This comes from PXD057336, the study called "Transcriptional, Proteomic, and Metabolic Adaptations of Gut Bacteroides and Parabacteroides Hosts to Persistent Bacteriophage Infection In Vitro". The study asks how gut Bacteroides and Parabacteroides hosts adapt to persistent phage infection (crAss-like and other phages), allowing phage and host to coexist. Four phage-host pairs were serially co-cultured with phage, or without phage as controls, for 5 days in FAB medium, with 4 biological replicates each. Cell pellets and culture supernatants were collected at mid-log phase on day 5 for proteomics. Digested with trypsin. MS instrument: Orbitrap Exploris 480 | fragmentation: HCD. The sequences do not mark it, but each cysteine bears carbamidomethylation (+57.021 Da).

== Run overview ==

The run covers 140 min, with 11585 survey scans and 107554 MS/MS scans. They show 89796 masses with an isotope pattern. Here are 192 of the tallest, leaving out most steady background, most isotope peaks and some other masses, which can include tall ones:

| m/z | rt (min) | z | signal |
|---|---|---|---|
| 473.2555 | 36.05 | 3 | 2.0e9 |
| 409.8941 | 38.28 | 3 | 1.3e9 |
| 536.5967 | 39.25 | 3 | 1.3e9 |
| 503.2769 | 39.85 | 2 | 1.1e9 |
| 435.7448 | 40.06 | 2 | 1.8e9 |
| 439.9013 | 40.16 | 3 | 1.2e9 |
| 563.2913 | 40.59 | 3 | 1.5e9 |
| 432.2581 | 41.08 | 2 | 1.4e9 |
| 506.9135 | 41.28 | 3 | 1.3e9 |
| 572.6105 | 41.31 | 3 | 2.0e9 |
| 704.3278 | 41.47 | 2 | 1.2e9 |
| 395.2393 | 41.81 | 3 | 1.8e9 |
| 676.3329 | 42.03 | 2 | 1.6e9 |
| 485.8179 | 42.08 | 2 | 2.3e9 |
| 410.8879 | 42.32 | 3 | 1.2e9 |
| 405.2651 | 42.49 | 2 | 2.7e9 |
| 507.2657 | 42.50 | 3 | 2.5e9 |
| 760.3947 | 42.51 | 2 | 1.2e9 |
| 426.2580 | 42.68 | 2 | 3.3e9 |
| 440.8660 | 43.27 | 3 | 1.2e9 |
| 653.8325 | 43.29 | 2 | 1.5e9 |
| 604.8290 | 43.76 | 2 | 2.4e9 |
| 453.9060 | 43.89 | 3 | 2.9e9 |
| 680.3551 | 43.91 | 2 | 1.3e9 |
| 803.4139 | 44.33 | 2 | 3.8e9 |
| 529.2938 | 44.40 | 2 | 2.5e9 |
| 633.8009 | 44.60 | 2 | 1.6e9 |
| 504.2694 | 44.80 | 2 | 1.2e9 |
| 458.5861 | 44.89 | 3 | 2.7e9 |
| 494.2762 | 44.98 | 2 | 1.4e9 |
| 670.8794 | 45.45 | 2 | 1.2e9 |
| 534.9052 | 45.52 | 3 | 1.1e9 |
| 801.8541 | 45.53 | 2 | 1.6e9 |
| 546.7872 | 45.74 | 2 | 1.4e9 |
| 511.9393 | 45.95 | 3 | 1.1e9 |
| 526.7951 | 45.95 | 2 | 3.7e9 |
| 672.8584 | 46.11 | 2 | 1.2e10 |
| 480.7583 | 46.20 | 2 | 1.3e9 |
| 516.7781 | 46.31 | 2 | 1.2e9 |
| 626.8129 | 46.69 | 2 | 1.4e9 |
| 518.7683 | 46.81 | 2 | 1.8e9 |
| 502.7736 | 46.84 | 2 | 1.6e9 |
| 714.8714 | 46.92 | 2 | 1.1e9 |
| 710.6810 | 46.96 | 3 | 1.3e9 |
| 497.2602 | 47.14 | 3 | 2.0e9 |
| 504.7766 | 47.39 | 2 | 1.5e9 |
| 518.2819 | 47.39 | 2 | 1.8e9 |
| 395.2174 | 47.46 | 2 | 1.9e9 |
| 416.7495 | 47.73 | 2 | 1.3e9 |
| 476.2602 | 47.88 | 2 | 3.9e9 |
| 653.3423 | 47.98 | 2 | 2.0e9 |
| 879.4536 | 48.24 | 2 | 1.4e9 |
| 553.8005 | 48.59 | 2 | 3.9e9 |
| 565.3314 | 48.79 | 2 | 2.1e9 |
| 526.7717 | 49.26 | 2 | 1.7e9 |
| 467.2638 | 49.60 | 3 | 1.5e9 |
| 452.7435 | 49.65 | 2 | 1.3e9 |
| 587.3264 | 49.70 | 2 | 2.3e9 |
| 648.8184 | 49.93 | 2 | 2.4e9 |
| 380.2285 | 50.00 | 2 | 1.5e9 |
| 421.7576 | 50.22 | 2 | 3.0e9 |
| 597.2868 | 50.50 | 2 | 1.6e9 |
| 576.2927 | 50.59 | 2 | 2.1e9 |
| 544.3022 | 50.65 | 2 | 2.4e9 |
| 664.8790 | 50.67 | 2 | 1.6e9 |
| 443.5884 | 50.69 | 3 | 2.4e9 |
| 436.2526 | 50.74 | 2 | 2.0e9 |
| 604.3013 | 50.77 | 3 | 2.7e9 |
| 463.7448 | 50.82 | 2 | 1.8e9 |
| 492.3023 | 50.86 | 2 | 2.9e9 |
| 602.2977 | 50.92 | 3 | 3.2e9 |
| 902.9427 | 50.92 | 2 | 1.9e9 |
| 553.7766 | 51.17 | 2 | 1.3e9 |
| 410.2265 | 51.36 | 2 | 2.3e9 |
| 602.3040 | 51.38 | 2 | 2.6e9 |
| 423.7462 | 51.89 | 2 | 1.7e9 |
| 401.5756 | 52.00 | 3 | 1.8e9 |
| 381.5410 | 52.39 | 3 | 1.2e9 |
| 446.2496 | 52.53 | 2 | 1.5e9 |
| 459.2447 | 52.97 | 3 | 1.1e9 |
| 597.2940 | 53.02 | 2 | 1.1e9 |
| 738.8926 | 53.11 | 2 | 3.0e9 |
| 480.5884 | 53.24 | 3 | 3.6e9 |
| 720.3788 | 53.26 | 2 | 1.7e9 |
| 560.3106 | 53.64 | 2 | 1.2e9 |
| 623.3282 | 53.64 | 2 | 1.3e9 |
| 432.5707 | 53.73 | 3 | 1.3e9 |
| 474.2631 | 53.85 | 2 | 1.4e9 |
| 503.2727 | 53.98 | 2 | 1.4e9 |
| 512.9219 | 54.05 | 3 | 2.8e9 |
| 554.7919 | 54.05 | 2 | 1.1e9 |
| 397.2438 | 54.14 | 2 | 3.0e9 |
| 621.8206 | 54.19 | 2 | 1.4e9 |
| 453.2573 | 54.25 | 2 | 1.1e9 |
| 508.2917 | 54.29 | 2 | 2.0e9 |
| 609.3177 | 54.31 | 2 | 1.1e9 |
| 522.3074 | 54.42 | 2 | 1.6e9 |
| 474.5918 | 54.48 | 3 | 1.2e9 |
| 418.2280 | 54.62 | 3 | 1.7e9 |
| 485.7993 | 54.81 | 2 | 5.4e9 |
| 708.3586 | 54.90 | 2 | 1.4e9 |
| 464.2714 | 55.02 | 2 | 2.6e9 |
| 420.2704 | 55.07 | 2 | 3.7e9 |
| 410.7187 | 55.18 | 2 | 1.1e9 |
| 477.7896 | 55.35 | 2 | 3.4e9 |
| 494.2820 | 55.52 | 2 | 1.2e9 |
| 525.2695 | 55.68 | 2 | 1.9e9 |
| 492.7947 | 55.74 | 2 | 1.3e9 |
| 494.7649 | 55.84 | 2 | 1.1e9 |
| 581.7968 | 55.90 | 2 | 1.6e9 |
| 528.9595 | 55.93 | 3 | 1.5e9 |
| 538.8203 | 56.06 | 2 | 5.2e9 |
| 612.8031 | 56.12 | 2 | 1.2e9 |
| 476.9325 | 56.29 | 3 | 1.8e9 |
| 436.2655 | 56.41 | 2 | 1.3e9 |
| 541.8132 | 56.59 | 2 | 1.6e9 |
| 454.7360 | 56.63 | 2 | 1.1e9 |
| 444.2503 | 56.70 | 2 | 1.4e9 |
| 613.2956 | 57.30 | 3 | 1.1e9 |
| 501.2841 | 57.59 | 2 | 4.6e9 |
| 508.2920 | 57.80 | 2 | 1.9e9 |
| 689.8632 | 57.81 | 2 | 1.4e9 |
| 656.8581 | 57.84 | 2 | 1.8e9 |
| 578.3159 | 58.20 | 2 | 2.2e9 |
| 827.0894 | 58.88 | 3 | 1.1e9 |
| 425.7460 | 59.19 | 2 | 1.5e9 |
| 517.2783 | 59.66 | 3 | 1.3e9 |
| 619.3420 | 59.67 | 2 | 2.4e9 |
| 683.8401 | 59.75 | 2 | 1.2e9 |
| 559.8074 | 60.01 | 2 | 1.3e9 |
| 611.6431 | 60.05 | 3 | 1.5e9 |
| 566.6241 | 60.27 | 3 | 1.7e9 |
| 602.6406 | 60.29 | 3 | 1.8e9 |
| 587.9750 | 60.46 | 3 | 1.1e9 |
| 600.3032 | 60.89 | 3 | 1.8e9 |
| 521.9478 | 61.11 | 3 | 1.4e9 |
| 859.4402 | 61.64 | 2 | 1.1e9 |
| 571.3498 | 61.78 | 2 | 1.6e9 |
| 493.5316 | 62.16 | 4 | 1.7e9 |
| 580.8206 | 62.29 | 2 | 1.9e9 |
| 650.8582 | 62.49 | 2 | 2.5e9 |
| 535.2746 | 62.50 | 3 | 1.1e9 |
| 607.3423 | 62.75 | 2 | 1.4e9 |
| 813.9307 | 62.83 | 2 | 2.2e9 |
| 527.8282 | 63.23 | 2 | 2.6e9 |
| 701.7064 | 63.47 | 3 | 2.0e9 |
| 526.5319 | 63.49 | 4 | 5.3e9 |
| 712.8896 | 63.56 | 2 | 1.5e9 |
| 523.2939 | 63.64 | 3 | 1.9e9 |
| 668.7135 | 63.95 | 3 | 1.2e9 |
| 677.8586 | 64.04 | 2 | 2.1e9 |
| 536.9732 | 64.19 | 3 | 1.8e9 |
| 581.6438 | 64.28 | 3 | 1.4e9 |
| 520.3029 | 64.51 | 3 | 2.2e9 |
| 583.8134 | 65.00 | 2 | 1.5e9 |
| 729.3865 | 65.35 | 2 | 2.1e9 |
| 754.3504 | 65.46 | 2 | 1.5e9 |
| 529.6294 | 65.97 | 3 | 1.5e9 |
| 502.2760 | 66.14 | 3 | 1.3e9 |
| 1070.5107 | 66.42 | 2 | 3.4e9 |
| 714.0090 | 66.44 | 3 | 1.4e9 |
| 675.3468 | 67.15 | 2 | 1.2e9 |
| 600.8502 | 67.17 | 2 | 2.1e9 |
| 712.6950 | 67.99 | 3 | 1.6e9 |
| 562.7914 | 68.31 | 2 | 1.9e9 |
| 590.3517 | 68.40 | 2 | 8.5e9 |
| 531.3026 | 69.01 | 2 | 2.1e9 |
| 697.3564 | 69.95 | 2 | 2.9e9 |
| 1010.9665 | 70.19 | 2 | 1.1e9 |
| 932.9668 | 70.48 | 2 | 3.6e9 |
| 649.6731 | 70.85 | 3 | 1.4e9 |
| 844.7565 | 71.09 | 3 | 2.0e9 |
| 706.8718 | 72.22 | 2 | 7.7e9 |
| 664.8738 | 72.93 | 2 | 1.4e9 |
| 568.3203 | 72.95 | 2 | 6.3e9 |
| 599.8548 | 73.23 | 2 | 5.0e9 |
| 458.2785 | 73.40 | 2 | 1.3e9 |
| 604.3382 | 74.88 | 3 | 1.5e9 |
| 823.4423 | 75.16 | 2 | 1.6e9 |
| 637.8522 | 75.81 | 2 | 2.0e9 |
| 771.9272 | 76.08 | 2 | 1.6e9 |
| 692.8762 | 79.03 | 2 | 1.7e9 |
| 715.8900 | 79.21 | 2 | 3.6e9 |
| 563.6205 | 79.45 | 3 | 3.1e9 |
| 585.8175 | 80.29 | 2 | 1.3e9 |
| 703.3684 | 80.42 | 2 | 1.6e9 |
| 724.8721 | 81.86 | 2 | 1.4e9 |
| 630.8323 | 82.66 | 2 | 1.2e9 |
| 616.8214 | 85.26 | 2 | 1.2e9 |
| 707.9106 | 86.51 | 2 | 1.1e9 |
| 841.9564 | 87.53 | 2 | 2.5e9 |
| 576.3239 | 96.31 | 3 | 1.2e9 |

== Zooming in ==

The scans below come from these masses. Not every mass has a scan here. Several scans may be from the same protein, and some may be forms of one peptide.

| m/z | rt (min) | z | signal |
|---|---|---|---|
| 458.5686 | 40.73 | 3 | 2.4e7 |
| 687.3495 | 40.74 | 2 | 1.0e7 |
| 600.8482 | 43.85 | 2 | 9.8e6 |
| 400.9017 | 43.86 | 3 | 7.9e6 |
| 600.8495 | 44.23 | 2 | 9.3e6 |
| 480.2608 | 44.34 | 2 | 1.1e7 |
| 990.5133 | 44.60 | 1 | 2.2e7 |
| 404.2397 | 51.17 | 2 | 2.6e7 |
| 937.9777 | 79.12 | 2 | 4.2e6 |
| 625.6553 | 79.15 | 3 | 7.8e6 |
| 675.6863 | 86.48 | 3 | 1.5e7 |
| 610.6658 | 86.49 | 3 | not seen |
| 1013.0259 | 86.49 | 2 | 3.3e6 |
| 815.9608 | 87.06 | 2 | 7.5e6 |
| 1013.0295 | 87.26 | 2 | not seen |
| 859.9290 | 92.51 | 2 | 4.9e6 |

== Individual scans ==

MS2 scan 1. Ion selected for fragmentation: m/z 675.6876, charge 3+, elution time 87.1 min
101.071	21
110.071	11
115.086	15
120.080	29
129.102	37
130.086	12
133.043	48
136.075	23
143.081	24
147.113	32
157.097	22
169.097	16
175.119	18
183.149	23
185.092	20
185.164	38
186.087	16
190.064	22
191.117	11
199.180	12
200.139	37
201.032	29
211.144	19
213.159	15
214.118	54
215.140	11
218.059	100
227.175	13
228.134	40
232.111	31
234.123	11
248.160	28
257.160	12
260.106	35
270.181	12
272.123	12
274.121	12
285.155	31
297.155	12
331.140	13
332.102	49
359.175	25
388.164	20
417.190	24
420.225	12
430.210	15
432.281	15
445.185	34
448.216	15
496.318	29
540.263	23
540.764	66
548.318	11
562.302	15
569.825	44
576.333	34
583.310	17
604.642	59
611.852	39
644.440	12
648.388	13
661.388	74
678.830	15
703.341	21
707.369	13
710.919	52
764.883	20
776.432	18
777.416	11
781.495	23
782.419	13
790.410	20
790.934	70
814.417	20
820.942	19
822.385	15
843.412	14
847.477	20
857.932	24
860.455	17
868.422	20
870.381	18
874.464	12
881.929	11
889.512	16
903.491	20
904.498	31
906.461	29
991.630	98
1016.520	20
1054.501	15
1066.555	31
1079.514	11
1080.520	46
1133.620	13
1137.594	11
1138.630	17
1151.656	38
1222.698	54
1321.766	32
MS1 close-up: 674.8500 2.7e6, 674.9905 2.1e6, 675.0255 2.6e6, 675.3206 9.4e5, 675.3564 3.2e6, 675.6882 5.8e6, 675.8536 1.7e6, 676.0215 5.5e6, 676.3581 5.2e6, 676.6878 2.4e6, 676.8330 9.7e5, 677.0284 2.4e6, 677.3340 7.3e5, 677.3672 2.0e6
Peak assignments:
* 218.059 = b2+
* 991.630 = y9+
* 661.388 = y12++
* 790.934 = y14++
* 1222.698 = y11+
* 710.919 = y13++
* 332.102 = b3+
* 133.043 = imm C(cam)
* 611.852 = y11++
* 1151.656 = y10+
* 129.102 = y1-H2O+
* 445.185 = b4+
* 576.333 = y10++
* 1321.766 = y12+
* 147.113 = y1+
* 904.498 = y16++
* 496.318 = y9++
* 248.160 = y2+
* 359.175 = int(CVV)
* 417.190 = a4+
* 781.495 = y7+
* 190.064 = a2+
* 847.477 = y15++
* 388.164 = int(CNL)
* 430.210 = int(CVVA)
* 432.281 = y4+
* 782.419 = y14-NH3++
* 270.181 = int(VVA)
* 130.086 = y1-NH3+
* 110.071 = imm H
Best match: GCNLCVVACPLHVIALTK
Confidence: 0.99

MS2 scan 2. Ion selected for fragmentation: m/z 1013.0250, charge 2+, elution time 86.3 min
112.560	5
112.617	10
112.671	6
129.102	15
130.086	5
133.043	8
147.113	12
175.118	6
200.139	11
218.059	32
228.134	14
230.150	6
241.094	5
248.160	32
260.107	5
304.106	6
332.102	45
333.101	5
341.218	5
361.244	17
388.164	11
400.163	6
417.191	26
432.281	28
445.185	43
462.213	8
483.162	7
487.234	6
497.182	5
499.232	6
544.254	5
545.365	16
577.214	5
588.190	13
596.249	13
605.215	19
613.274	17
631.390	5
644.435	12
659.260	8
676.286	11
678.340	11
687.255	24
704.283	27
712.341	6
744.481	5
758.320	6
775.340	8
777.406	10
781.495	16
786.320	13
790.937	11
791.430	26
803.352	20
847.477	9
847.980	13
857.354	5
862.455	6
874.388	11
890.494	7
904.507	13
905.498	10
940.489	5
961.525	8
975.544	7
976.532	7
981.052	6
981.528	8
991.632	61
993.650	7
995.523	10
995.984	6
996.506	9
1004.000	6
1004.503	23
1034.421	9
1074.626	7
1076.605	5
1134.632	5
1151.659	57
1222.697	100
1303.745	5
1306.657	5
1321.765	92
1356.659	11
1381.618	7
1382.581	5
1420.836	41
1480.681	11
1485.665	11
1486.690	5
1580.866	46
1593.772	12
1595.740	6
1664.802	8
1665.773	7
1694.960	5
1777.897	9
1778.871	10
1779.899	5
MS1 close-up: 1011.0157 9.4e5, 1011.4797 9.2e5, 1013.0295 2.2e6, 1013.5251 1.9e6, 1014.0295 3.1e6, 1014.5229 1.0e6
The same neutral mass as scan 1, at another charge. The peaks in common include that scan's y7+, y9+, y10+, y11+, y12+, y14++, y15++ and y16++.
Peak assignments:
* 1222.697 = y11+
* 1321.765 = y12+
* 991.632 = y9+
* 1151.659 = y10+
* 1580.866 = y14+
* 332.102 = b3+
* 445.185 = b4+
* 1420.836 = y13+
* 218.059 = b2+
* 248.160 = y2+
* 432.281 = y4+
* 704.283 = b6+
* 417.191 = a4+
* 687.255 = b6-NH3+
* 1004.503 = precursor-NH3++
* 803.352 = b7+
* 605.215 = b5+
* 361.244 = y3+
* 545.365 = y5+
* 781.495 = y7+
* 129.102 = y1-H2O+
* 228.134 = int(NL)
* 904.507 = y16++
* 588.190 = b5-NH3+
* 786.320 = b7-NH3+
* 847.980 = y15++ isotope
* 1593.772 = b14+
* 147.113 = y1+
* 644.435 = y6+
* 200.139 = int(NL-CO)
* 676.286 = a6+
* 790.937 = y14++
* 874.388 = b8+
* 1480.681 = b13+
* 388.164 = int(CNL)
* 847.477 = y15++
* 1777.897 = b16+
* 1034.421 = b9+
* 133.043 = imm C(cam)
* 1664.802 = b15+
* 1381.618 = b12+
* 304.106 = a3+
* 487.234 = int(NLCV)
* 230.150 = y2-H2O+
* 857.354 = b8-NH3+
* 631.390 = int(PLHVIA)
* 1303.745 = y12-H2O+
* 260.107 = int(CV)
* 130.086 = y1-NH3+
* 1134.632 = y10-NH3+
Best match: GCNLCVVACPLHVIALTK
Confidence: 0.99

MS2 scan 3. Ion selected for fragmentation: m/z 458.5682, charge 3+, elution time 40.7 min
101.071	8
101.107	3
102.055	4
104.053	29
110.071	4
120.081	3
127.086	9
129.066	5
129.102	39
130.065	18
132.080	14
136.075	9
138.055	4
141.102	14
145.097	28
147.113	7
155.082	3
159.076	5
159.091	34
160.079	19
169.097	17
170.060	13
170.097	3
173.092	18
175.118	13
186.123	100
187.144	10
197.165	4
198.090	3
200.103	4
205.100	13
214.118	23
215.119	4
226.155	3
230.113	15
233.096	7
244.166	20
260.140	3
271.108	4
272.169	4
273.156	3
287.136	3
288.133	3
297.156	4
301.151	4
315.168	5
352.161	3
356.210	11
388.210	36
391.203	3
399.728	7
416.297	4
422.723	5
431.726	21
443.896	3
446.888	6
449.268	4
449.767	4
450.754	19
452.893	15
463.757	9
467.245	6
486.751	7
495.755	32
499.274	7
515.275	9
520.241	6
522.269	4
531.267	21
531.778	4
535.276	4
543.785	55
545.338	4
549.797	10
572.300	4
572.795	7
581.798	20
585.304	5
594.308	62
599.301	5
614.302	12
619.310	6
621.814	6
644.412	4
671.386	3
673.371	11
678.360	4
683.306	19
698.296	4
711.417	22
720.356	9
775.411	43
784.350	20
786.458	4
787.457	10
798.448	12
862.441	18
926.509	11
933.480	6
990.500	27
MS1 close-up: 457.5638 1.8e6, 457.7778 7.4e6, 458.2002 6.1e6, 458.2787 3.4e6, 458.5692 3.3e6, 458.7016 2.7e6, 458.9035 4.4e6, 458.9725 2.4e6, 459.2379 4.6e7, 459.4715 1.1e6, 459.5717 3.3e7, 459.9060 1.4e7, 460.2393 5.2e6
Peak assignments:
* 594.308 = y11++
* 543.785 = y10++
* 159.091 = imm W
* 450.754 = y8++
* 452.893 = precursor-NH3+++
* 175.118 = y1+
* 515.275 = y9++
* 585.304 = y11-H2O++
* 102.055 = imm E
* 272.169 = y2+
* 535.276 = y10-NH3++
* 260.140 = a2+
* 288.133 = b2+
Best match: WTGEGTSNRIPR
Confidence: 0.99
Likely interfering peptide: NVTAGASPM[Oxidation]DIKR (3+), giving b2+ 214.118, b3+ 315.168, y3+ 416.297, y5+ 678.360, y6+ 775.411, y7+ 862.441, y8+ 933.480, y9+ 990.500

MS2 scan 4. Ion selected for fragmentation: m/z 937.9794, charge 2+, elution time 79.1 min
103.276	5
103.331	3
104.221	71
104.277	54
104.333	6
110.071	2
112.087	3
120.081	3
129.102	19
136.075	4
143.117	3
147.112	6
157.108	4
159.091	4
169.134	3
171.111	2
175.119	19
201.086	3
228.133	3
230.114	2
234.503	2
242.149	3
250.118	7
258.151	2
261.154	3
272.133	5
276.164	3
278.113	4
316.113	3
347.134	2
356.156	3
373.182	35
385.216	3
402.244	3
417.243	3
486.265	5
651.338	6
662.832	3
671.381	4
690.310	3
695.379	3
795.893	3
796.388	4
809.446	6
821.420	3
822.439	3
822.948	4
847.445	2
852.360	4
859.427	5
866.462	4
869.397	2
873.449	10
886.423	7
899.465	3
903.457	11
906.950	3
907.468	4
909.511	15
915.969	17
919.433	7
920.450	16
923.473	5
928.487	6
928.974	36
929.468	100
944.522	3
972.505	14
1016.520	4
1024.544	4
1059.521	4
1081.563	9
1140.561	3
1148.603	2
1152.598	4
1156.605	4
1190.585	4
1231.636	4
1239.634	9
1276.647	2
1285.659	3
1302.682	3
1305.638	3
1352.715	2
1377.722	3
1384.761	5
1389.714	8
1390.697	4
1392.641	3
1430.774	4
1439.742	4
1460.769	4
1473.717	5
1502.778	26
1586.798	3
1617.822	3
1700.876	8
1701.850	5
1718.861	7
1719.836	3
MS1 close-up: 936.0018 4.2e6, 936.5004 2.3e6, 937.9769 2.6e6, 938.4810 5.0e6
Peak assignments:
* 929.468 = precursor-NH3++
* 928.974 = precursor-H2O++
* 373.182 = b3+
* 1502.778 = y13+
* 175.119 = y1+
* 972.505 = b9+
* 903.457 = y7+
* 1389.714 = y12+
* 1700.876 = b15+
* 1718.861 = y15+
* 886.423 = y7-NH3+
* 486.265 = b4+
* 1473.717 = b13+
* 1701.850 = y15-NH3+
* 859.427 = b8+
* 272.133 = y2-NH3+
* 157.108 = y1-H2O+
* 1016.520 = y8+
* 1231.636 = y10+
* 1156.605 = b11+
* 159.091 = imm W
* 1617.822 = y14+
* 385.216 = y3-NH3+
* 1302.682 = y11+
* 662.832 = b12-H2O++
* 944.522 = a9+
* 228.133 = int(NL)
* 1586.798 = b14+
* 356.156 = b3-NH3+
* 1285.659 = y11-NH3+
* 112.087 = imm R-NH3
* 402.244 = y3+
Best match: RTDISATNLPSWMLNR
Confidence: 0.99

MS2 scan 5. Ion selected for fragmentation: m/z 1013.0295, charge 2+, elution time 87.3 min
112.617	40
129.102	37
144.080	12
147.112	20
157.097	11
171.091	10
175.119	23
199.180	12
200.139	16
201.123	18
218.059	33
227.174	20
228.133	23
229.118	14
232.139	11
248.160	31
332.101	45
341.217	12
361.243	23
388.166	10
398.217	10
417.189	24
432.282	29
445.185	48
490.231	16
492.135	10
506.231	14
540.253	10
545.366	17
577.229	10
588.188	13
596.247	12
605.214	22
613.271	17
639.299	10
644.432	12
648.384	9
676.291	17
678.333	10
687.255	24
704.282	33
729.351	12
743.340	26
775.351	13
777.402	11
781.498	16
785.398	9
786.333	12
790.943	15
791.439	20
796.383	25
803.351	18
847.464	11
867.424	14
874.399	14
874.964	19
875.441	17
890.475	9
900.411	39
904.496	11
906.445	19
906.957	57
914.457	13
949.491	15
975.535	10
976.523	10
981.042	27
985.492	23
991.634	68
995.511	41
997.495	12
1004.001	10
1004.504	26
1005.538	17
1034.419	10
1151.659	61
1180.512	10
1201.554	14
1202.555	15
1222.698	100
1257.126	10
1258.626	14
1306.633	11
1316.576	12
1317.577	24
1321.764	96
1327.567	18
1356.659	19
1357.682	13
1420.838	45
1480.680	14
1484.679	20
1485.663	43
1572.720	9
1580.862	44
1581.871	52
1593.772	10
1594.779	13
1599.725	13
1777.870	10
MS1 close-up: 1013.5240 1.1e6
The same neutral mass as scan 1, in a different charge state and at about the same time. Recurring here: that scan's y4+, y7+, y9+, y10+, y11+, y12+, y14++ and y16++.
Peak assignments:
* 1222.698 = y11+
* 1321.764 = y12+
* 991.634 = y9+
* 1151.659 = y10+
* 1581.871 = y14+ isotope
* 445.185 = b4+
* 1420.838 = y13+
* 332.101 = b3+
* 1580.862 = y14+
* 129.102 = y1-H2O+
* 218.059 = b2+
* 704.282 = b6+
* 248.160 = y2+
* 432.282 = y4+
* 1004.504 = precursor-NH3++
* 687.255 = b6-NH3+
* 417.189 = a4+
* 228.133 = int(NL)
* 361.243 = y3+
* 605.214 = b5+
* 147.112 = y1+
* 791.439 = y14++ isotope
* 803.351 = b7+
* 545.366 = y5+
* 676.291 = a6+
* 781.498 = y7+
* 200.139 = int(NL-CO)
* 790.943 = y14++
* 1480.680 = b13+
* 874.399 = b8+
* 588.188 = b5-NH3+
* 1594.779 = b14+ isotope
* 775.351 = a7+
* 786.333 = b7-NH3+
* 644.432 = y6+
* 904.496 = y16++
* 1034.419 = b9+
* 388.166 = int(CNL)
* 1777.870 = b16+
* 1593.772 = b14+
Best match: GCNLCVVACPLHVIALTK
Confidence: 0.99

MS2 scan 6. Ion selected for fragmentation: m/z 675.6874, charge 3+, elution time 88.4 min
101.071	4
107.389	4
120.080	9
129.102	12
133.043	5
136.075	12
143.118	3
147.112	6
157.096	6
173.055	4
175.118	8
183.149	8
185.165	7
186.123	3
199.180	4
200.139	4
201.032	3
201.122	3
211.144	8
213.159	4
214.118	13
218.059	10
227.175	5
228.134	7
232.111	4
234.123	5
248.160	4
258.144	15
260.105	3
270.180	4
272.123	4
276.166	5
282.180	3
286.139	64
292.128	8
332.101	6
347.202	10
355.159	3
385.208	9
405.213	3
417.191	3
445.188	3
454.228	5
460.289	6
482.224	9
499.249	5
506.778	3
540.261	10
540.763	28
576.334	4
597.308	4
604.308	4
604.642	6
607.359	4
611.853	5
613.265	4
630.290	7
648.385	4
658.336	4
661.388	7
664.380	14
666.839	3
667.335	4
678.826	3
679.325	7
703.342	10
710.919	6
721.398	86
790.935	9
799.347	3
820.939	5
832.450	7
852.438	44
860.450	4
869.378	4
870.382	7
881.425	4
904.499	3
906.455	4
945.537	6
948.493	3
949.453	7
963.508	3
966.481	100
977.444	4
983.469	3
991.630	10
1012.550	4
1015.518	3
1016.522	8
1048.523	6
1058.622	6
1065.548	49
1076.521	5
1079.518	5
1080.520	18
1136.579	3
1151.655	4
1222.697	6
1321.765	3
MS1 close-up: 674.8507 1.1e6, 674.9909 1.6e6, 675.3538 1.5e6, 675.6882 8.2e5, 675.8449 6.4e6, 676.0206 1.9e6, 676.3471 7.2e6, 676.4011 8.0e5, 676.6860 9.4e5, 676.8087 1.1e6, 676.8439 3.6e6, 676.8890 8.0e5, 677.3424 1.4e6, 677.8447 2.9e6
The same precursor as scan 1. The peaks in common include scan 1's y10++, y11+, y11++, y12+, y12++, y13++, y14++ and y16++.
Peak assignments:
* 129.102 = y1-H2O+
* 991.630 = y9+
* 218.059 = b2+
* 790.935 = y14++
* 661.388 = y12++
* 1222.697 = y11+
* 147.112 = y1+
* 710.919 = y13++
* 332.101 = b3+
* 611.853 = y11++
* 133.043 = imm C(cam)
* 1151.655 = y10+
* 576.334 = y10++
* 248.160 = y2+
* 445.188 = b4+
* 1321.765 = y12+
* 417.191 = a4+
* 904.499 = y16++
Best match: GCNLCVVACPLHVIALTK
Confidence: 0.90
Likely interfering peptide: DGIVNMGGFIATR (2+), giving b2+ 173.055, y1+ 175.118, y2+ 276.166, b3+ 286.139, y3+ 347.202, b4+ 385.208, y4+ 460.289, b5+ 499.249, y5+ 607.359, b6+ 630.290, y6+ 664.380, y7+ 721.398, y8+ 852.438, y9+ 966.481, y10+ 1065.548

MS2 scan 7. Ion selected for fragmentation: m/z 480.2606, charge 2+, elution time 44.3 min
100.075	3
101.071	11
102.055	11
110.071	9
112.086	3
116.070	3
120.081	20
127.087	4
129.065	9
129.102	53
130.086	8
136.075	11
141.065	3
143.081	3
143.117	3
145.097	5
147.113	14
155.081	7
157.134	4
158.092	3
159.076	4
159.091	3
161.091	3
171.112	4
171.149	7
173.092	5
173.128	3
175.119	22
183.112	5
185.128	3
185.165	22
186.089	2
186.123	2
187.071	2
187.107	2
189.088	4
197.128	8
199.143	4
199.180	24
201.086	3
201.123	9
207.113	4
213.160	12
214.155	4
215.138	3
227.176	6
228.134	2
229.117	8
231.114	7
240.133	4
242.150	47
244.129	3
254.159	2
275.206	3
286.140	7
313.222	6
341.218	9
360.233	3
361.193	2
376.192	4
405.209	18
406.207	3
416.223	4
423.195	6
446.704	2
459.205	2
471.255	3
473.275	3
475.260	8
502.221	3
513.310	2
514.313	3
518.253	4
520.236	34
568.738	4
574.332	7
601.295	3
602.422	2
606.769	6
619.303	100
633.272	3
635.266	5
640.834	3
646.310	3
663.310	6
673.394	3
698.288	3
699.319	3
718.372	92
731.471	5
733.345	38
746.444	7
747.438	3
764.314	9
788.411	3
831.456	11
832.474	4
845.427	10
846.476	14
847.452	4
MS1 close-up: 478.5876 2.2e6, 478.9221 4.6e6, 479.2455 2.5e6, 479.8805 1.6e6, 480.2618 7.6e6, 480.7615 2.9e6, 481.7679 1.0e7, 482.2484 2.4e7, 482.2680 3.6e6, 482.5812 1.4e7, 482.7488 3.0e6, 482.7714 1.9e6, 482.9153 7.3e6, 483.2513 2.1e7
Peak assignments:
* 619.303 = y5+
* 718.372 = y6+
* 242.150 = b3+
* 520.236 = y4+
* 175.119 = y1+
* 185.165 = int(IV-CO)
* 405.209 = y3+
* 213.160 = int(IV)
* 831.456 = y7+
* 102.055 = imm E
* 101.071 = a2+
* 341.218 = b4+
* 129.065 = b2+
* 171.149 = int(VV-CO)
* 313.222 = a4+
* 214.155 = a3+
* 157.134 = int(AI-CO)
* 199.143 = int(VV)
* 601.295 = y5-H2O+
* 502.221 = y4-H2O+
* 471.255 = precursor-H2O++
* 158.092 = y1-NH3+
* 185.128 = int(AI)
* 112.086 = imm R-NH3
Best match: GAIVVDTER
Confidence: 0.99

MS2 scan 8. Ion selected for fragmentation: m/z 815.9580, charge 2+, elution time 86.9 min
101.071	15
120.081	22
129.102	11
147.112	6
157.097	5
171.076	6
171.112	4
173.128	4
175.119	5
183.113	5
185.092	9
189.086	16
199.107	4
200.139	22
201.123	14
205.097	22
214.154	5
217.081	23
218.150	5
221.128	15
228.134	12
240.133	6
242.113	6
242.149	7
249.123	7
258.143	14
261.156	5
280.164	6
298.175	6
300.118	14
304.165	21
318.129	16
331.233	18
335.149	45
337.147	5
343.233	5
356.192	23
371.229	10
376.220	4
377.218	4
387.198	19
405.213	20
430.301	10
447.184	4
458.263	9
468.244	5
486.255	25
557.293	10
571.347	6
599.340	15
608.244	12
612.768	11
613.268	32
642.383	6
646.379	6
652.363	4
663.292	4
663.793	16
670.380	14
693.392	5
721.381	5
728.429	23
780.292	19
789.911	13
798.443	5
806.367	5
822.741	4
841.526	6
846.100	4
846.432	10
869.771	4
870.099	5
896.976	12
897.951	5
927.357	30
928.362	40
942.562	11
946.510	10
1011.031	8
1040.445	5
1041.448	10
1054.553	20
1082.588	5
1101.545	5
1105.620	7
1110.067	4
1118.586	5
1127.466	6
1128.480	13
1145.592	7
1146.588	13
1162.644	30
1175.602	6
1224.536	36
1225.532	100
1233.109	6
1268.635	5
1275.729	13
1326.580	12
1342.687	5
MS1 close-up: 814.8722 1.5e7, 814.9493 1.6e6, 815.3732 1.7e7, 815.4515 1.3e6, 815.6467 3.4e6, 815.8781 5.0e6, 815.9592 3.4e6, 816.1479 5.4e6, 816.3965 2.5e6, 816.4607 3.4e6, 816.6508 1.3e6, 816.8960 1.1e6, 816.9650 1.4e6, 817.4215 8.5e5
Peak assignments:
* 1162.644 = y11+
* 728.429 = y7+
* 356.192 = b3+
* 200.139 = a2+
* 1054.553 = b10-NH3+
* 101.071 = imm Q
* 258.143 = y2-NH3+
* 1275.729 = y12+
* 228.134 = b2+
* 942.562 = y9+
* 129.102 = y1-H2O+
* 1105.620 = y10+
* 147.112 = y1+
* 693.392 = y13-H2O++
* 376.220 = y3+
Best match: NIQIGYTLPAALTQK
Confidence: 0.90
Other contenders: NIQLGYTLPAALTQK (0.10)
The I/L forms fit the peaks equally well.
Likely interfering peptide: FGVTPSIFGDASDCR (2+), giving y1+ 175.119, b2+ 205.097, b3+ 304.165, y2+ 335.149, b4+ 405.213, y5+ 608.244, y7+ 780.292, y8+ 927.357, y9+ 1040.445, y11+ 1224.536

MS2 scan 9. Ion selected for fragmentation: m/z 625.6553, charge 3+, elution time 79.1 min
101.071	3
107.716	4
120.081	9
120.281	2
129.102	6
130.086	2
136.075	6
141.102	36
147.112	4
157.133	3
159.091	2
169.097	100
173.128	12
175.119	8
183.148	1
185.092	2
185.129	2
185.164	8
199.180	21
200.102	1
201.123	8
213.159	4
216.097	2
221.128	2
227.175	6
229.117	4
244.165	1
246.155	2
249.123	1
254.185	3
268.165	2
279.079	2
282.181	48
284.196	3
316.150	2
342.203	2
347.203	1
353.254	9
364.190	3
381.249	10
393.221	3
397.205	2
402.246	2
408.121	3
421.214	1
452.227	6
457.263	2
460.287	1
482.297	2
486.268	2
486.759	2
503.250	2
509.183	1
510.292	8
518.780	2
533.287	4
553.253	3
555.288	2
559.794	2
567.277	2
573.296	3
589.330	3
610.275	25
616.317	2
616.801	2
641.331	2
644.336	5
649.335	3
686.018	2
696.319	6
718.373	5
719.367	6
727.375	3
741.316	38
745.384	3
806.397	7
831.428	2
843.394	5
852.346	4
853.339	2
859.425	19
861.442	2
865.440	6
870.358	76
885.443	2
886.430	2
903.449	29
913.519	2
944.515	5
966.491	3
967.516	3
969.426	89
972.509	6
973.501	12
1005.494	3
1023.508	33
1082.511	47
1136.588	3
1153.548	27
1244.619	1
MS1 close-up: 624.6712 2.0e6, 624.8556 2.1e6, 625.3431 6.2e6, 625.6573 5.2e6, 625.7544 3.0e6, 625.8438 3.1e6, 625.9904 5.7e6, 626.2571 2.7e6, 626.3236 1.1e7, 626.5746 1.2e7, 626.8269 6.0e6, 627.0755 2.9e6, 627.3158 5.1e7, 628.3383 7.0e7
Same neutral mass as scan 4, in a different charge state and at about the same time. The peaks in common include scan 4's b4+, b8+, b9+, y1+, y3+ and y7+.
Peak assignments:
* 903.449 = y7+
* 859.425 = b8+
* 175.119 = y1+
* 806.397 = y6+
* 452.227 = y7++
* 719.367 = y5+
* 972.509 = b9+
* 944.515 = a9+
* 644.336 = b6+
* 533.287 = y4+
* 364.190 = b7-H2O++
* 727.375 = b7-H2O+
* 745.384 = b7+
* 573.296 = b5+
* 159.091 = imm W
* 886.430 = y7-NH3+
* 616.317 = y10++
* 885.443 = y7-H2O+
* 486.759 = b9++
* 486.268 = b4+
* 402.246 = y3+
* 831.428 = a8+
* 555.288 = b5-H2O+
* 421.214 = b8-H2O++
Best match: RTDISATNLPSWMLNR
Confidence: 0.90
Likely interfering peptide: IIGTFEEITAR (2+), giving b2+ 227.175, y2+ 246.155, b3+ 284.196, y3+ 347.203, y4+ 460.287, y5+ 589.330, y6+ 718.373, y7+ 865.440, y8+ 966.491, y9+ 1023.508, y10+ 1136.588

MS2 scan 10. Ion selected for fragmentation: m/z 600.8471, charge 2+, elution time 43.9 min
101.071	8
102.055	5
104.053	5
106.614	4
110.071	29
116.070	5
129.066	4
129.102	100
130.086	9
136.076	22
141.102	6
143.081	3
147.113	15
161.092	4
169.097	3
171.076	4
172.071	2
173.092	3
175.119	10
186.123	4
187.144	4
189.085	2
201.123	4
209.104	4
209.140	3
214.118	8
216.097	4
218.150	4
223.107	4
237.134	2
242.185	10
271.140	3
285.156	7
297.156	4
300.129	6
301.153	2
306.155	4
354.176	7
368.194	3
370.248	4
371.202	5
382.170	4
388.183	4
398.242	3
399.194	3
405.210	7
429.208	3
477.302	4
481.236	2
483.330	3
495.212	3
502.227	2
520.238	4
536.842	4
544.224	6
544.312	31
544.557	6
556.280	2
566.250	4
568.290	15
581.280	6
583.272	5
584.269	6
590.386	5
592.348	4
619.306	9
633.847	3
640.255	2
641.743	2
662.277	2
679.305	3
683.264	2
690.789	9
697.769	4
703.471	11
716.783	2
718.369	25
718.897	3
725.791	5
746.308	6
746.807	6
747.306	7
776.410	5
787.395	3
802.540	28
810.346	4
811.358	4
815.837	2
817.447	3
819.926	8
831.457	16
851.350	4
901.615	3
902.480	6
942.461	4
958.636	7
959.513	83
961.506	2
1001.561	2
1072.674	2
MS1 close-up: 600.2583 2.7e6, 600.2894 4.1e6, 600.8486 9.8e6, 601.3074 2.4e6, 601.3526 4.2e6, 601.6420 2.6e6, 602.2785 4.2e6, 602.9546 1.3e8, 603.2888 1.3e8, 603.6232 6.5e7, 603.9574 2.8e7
Compared with scan 7, this peptide measures about 241.17 Da heavier. The peaks in common include scan 7's y1+, y3+, y4+, y5+, y6+ and y7+. Moved by the same mass: that scan's b2+ to 370.248 (b4+ here), b3+ to 483.330 (b5+ here).
Peak assignments:
* 959.513 = y9+
* 544.312 = y10++
* 718.369 = y6+
* 831.457 = y7+
* 242.185 = b2+
* 175.119 = y1+
* 619.306 = y5+
* 405.210 = y3+
* 902.480 = y8+
* 102.055 = imm E
* 388.183 = y3-NH3+
* 370.248 = b4+
* 520.238 = y4+
* 592.348 = precursor-NH3++
* 483.330 = b5+
* 502.227 = y4-H2O+
* 301.153 = y5-H2O++
Best match: IKGAIVVDTER
Confidence: 0.90

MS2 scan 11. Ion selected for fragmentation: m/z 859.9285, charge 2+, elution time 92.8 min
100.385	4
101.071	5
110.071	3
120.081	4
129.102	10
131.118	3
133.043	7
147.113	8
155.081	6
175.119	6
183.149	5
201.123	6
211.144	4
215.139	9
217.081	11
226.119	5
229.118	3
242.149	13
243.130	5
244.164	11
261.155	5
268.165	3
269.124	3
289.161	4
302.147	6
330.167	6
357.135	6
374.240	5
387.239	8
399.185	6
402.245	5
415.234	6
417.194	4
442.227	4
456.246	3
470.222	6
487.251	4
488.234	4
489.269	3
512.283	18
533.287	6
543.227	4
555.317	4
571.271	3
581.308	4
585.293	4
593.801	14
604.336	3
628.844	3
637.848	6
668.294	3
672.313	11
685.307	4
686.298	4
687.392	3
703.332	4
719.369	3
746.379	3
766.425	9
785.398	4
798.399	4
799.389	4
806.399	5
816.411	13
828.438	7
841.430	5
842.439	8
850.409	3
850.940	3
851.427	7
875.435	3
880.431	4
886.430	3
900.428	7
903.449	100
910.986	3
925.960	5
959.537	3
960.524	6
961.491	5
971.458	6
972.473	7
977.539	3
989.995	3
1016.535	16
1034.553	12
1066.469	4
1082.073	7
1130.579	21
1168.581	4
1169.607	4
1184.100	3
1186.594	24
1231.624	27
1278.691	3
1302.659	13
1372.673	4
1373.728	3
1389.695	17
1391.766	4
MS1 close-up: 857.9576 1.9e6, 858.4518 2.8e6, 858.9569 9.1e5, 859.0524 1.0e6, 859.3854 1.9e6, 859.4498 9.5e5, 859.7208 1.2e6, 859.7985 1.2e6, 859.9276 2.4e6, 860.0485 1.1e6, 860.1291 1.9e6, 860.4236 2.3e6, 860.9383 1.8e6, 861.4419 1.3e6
Relative to scan 9, the neutral mass is about 156.10 Da lighter. Shared peaks include that scan's y1+, y3+, y4+, y5+, y6+ and y7+. Shifted by that mass: that scan's b4+ to 330.167 (b3+ here), b5+ to 417.194 (b4+ here), b6+ to 488.234 (b5+ here), b8+ to 703.332 (b7+ here), b9+ to 816.411 (b8+ here).
Peak assignments:
* 903.449 = y7+
* 1231.624 = y10+
* 1130.579 = y9+
* 1389.695 = y12+
* 1016.535 = y8+
* 1302.659 = y11+
* 816.411 = b8+
* 217.081 = b2+
* 533.287 = y4+
* 470.222 = b5-H2O+
* 399.185 = b4-H2O+
* 330.167 = b3+
* 175.119 = y1+
* 201.123 = int(IS)
* 183.149 = int(LP-CO)
* 402.245 = y3+
* 806.399 = y6+
* 685.307 = b7-H2O+
* 211.144 = int(LP)
* 289.161 = y2+
* 1372.673 = y12-NH3+
* 798.399 = b8-H2O+
* 703.332 = b7+
* 417.194 = b4+
* 686.298 = b7-NH3+
* 488.234 = b5+
* 799.389 = b8-NH3+
* 229.118 = int(DI)
* 719.369 = y5+
* 571.271 = b6-H2O+
* 886.430 = y7-NH3+
Best match: TDISATNLPSWMLNR
Confidence: 0.99
Likely interfering peptide: IQVDVLDCLGCGNCADICPGNPK (3+), giving y1+ 147.113, b2+ 242.149, y2+ 244.164, b4+ 456.246, y5+ 512.283, b5+ 555.317, y6+ 672.313, y7+ 785.398, y8+ 900.428, y9+ 971.458

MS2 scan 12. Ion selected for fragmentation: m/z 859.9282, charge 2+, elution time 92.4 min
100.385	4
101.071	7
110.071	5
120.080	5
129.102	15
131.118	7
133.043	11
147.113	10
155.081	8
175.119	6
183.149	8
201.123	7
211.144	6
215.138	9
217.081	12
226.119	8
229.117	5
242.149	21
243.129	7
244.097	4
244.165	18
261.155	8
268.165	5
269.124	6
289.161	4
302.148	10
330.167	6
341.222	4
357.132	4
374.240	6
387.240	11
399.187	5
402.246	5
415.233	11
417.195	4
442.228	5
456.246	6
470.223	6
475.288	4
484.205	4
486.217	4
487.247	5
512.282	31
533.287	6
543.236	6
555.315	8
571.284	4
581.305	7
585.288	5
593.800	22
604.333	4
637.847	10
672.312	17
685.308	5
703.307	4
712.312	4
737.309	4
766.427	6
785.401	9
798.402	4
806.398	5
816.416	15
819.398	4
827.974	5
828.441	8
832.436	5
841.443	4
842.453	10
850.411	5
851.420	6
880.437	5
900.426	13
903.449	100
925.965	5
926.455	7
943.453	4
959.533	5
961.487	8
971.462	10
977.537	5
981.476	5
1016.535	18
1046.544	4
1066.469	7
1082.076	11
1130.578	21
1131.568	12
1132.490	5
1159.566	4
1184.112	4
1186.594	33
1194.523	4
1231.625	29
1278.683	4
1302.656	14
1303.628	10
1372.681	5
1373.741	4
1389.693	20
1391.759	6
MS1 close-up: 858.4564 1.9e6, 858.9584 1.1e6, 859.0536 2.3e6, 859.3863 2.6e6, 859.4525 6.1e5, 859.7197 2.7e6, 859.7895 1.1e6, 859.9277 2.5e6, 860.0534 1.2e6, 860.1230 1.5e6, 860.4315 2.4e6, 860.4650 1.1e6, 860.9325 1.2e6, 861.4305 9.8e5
The same precursor as scan 11 and at about the same time. Recurring here: that scan's y4+, y6+, y7+, y8+, y9+, y10+, y11+ and y12+.
Peak assignments:
* 903.449 = y7+
* 1231.625 = y10+
* 1130.578 = y9+
* 1389.693 = y12+
* 1016.535 = y8+
* 816.416 = b8+
* 1302.656 = y11+
* 217.081 = b2+
* 851.420 = precursor-NH3++
* 330.167 = b3+
* 533.287 = y4+
* 175.119 = y1+
* 470.223 = b5-H2O+
* 399.187 = b4-H2O+
* 806.398 = y6+
* 1372.681 = y12-NH3+
* 685.308 = b7-H2O+
* 402.246 = y3+
* 417.195 = b4+
* 289.161 = y2+
* 798.402 = b8-H2O+
Best match: TDISATNLPSWMLNR
Confidence: 0.99
Likely interfering peptide: IQVDVLDCLGCGNCADICPGNPK (3+), giving y1+ 147.113, b2+ 242.149, y2+ 244.165, y4+ 415.233, b4+ 456.246, y5+ 512.282, b5+ 555.315, y6+ 672.312, y7+ 785.401, y8+ 900.426, b8+ 943.453, y9+ 971.462

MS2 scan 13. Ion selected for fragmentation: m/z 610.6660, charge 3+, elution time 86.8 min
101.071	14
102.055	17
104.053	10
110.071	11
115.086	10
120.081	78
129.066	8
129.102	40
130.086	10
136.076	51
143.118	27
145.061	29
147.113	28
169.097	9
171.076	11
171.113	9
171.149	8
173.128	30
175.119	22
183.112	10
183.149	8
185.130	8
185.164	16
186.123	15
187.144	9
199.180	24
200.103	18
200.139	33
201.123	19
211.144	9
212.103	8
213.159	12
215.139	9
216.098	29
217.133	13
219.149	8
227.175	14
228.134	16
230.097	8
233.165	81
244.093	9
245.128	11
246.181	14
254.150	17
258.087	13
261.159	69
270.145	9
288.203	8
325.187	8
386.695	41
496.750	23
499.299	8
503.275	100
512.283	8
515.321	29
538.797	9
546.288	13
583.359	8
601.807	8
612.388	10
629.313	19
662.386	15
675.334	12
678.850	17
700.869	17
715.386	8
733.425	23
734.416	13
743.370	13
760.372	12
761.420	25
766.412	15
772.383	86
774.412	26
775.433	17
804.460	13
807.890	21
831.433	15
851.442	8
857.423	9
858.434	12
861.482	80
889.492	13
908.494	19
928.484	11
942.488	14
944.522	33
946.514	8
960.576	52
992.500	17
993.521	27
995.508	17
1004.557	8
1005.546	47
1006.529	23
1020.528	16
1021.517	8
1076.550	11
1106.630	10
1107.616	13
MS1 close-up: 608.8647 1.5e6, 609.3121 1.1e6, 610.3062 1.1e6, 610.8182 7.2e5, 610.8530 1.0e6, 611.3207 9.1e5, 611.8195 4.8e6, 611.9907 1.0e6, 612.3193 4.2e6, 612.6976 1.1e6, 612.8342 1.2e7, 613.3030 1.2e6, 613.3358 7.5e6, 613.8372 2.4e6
Peak assignments: none made
Best match: unassigned
A peptide near this m/z would explain some peaks: IFVGAAFPATVK (2+), giving y1+ 147.113, y2+ 246.181, b2+ 261.159, y5+ 515.321, y6+ 662.386, y7+ 733.425, y8+ 804.460, y9+ 861.482, y11+ 1107.616

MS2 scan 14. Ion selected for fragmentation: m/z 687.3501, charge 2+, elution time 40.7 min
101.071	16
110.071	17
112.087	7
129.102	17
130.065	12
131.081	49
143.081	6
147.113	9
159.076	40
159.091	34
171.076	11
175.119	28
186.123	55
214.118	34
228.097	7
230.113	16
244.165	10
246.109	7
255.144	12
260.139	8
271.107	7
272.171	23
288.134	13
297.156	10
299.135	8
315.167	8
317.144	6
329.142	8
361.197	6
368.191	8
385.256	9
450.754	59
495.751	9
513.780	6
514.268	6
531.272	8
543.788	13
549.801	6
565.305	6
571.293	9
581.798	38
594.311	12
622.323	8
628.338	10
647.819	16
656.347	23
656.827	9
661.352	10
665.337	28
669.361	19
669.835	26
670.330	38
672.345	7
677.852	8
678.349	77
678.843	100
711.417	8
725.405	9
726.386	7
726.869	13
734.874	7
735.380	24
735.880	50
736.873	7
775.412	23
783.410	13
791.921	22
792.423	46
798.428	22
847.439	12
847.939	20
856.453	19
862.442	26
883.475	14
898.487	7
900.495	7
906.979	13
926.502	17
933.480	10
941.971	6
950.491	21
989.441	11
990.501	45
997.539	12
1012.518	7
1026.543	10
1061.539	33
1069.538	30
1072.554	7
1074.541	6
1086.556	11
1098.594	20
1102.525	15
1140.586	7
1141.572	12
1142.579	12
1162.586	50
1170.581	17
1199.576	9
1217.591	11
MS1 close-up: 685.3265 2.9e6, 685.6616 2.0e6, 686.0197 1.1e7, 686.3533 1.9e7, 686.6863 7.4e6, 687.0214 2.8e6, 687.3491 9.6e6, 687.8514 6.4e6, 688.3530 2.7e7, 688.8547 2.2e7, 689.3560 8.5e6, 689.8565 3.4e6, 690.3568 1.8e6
The same neutral mass as scan 3, at another charge and at about the same time. Recurring here: that scan's b2+, y1+, y2+, y8++, y10++ and y11++.
Peak assignments:
* 678.349 = precursor-H2O++
* 450.754 = y8++
* 159.091 = imm W
* 1069.538 = y10-NH3+
* 175.119 = y1+
* 272.171 = y2+
* 1170.581 = y11-NH3+
* 1102.525 = b10+
* 883.475 = y8-NH3+
* 288.134 = b2+
* 543.788 = y10++
* 255.144 = y2-NH3+
* 594.311 = y11++
* 989.441 = b9+
* 1086.556 = y10+
* 725.405 = y6-NH3+
* 1199.576 = b11+
* 385.256 = y3+
* 260.139 = a2+
* 900.495 = y8+
* 246.109 = int(GTS)
* 1012.518 = y9-NH3+
* 112.087 = imm R-NH3
* 228.097 = int(GTS-H2O)
Best match: WTGEGTSNRIPR
Confidence: 0.99

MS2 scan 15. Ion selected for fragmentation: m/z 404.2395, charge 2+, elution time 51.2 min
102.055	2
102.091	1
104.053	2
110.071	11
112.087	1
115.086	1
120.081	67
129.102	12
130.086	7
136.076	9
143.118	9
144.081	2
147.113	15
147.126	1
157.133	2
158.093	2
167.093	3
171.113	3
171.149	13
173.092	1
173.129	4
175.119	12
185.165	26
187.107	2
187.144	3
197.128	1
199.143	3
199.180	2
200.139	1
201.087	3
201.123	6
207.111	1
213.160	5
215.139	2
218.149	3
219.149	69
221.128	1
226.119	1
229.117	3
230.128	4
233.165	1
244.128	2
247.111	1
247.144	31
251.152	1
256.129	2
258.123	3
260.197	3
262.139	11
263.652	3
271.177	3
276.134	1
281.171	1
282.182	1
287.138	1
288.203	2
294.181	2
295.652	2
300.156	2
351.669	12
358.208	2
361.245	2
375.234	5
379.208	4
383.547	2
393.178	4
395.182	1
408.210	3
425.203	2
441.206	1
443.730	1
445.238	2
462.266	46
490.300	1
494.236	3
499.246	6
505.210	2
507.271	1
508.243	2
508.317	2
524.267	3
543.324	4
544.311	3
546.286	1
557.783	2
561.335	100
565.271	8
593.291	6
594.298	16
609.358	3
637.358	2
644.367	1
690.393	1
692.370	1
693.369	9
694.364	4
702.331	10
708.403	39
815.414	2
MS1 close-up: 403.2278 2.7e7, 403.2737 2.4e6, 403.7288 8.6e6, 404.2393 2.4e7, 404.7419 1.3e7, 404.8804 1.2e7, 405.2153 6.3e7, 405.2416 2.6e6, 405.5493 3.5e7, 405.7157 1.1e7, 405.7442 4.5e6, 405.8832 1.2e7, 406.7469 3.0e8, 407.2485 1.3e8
Peak assignments:
* 561.335 = y5+
* 219.149 = a2+
* 120.081 = imm F
* 462.266 = y4+
* 708.403 = y6+
* 247.144 = b2+
* 175.119 = y1+
* 201.123 = int(SL)
* 375.234 = y3+
* 543.324 = y5-H2O+
* 173.129 = int(SL-CO)
* 271.177 = y2-NH3+
* 544.311 = y5-NH3+
* 288.203 = y2+
* 445.238 = y4-NH3+
* 158.093 = y1-NH3+
* 187.107 = int(VS)
* 358.208 = y3-NH3+
* 112.087 = imm R-NH3
* 281.171 = y5++
* 690.393 = y6-H2O+
Best match: VFVSSLR
Confidence: 0.99
Likely interfering peptide: VVEAIHADFGR (3+), giving b2+ 199.143, y3+ 379.208, y4+ 494.236, y5+ 565.271, y6+ 702.331, y7+ 815.414

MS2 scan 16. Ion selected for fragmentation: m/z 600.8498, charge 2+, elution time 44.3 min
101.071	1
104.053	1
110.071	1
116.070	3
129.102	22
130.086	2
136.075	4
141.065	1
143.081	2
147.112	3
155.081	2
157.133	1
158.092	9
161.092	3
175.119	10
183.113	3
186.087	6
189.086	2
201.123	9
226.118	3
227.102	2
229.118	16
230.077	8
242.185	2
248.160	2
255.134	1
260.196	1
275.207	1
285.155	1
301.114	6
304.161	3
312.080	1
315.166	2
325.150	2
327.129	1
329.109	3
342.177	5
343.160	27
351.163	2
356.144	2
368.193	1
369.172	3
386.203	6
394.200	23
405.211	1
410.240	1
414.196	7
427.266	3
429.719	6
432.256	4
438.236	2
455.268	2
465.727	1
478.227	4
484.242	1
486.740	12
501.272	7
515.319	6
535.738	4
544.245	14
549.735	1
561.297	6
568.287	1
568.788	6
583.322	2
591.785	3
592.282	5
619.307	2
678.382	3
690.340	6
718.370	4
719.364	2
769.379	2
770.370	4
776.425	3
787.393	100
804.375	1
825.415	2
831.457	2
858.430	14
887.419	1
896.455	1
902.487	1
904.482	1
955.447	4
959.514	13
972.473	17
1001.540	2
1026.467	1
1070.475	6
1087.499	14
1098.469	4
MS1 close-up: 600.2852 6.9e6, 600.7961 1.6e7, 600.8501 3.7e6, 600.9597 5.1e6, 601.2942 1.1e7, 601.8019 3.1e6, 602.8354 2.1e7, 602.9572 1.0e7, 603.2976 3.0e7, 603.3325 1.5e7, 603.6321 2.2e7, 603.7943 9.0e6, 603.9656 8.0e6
The same precursor as scan 10 and at about the same time. Recurring here: that scan's b2+, y1+, y3+, y5+, y6+, y7+, y8+ and y9+.
Peak assignments:
* 959.514 = y9+
* 175.119 = y1+
* 158.092 = y1-NH3+
* 718.370 = y6+
* 304.161 = y2+
* 831.457 = y7+
* 619.307 = y5+
* 242.185 = b2+
* 902.487 = y8+
* 405.211 = y3+
Best match: IKGAIVVDTER
Confidence: 0.90
Likely interfering peptide: STTDKAEATAM[Oxidation]YPGITK (3+), giving y1+ 147.112, b2+ 189.086, y2+ 248.160, y5+ 515.319, y6+ 678.382, b8+ 804.375, y7+ 825.415, y8+ 896.455

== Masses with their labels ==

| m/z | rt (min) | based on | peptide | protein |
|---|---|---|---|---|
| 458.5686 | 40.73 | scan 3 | WTGEGTSNRIPR | TonB-dependent receptor (A0A4Q5HGS1) |
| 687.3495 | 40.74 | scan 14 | WTGEGTSNRIPR | TonB-dependent receptor (A0A4Q5HGS1) |
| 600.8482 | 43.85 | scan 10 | IKGAIVVDTER | Ferredoxin family protein (A0A415ANY8) |
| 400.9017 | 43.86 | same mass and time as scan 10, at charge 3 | IKGAIVVDTER | Ferredoxin family protein (A0A415ANY8) |
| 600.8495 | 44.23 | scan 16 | IKGAIVVDTER | Ferredoxin family protein (A0A415ANY8) |
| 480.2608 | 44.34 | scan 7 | GAIVVDTER | Ferredoxin family protein (A0A415ANY8) |
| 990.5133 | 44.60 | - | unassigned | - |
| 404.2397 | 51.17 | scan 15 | VFVSSLR | TonB-dependent receptor (A0A4Q5HGS1) |
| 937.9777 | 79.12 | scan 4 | RTDISATNLPSWMLNR | TonB-dependent receptor (A0A4Q5HGS1) |
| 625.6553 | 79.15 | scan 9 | RTDISATNLPSWMLNR | TonB-dependent receptor (A0A4Q5HGS1) |
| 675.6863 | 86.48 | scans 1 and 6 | GCNLCVVACPLHVIALTK | Ferredoxin family protein (A0A415ANY8) |
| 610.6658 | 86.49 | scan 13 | unassigned | - |
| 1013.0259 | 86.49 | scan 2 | GCNLCVVACPLHVIALTK | Ferredoxin family protein (A0A415ANY8) |
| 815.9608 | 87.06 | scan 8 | NIQIGYTLPAALTQK | TonB-dependent receptor (A0A4Q5HGS1) |
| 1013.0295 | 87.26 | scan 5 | GCNLCVVACPLHVIALTK | Ferredoxin family protein (A0A415ANY8) |
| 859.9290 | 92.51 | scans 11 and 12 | TDISATNLPSWMLNR | TonB-dependent receptor (A0A4Q5HGS1) |

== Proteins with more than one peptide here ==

- Scans 1, 2, 5, 6, 7, 10 and 16: 3 peptides of Ferredoxin family protein (DW712_01585, A0A415ANY8, Bacteroides intestinalis). These scans cover residues 4-14 and 17-34 of its 75 residues.
- Scans 3, 4, 8, 9, 11, 12, 14 and 15: 5 peptides of TonB-dependent receptor (EAJ06_08915, A0A4Q5HGS1, Bacteroides intestinalis). These scans cover residues 928-955 and 981-1002 of its 1051 residues.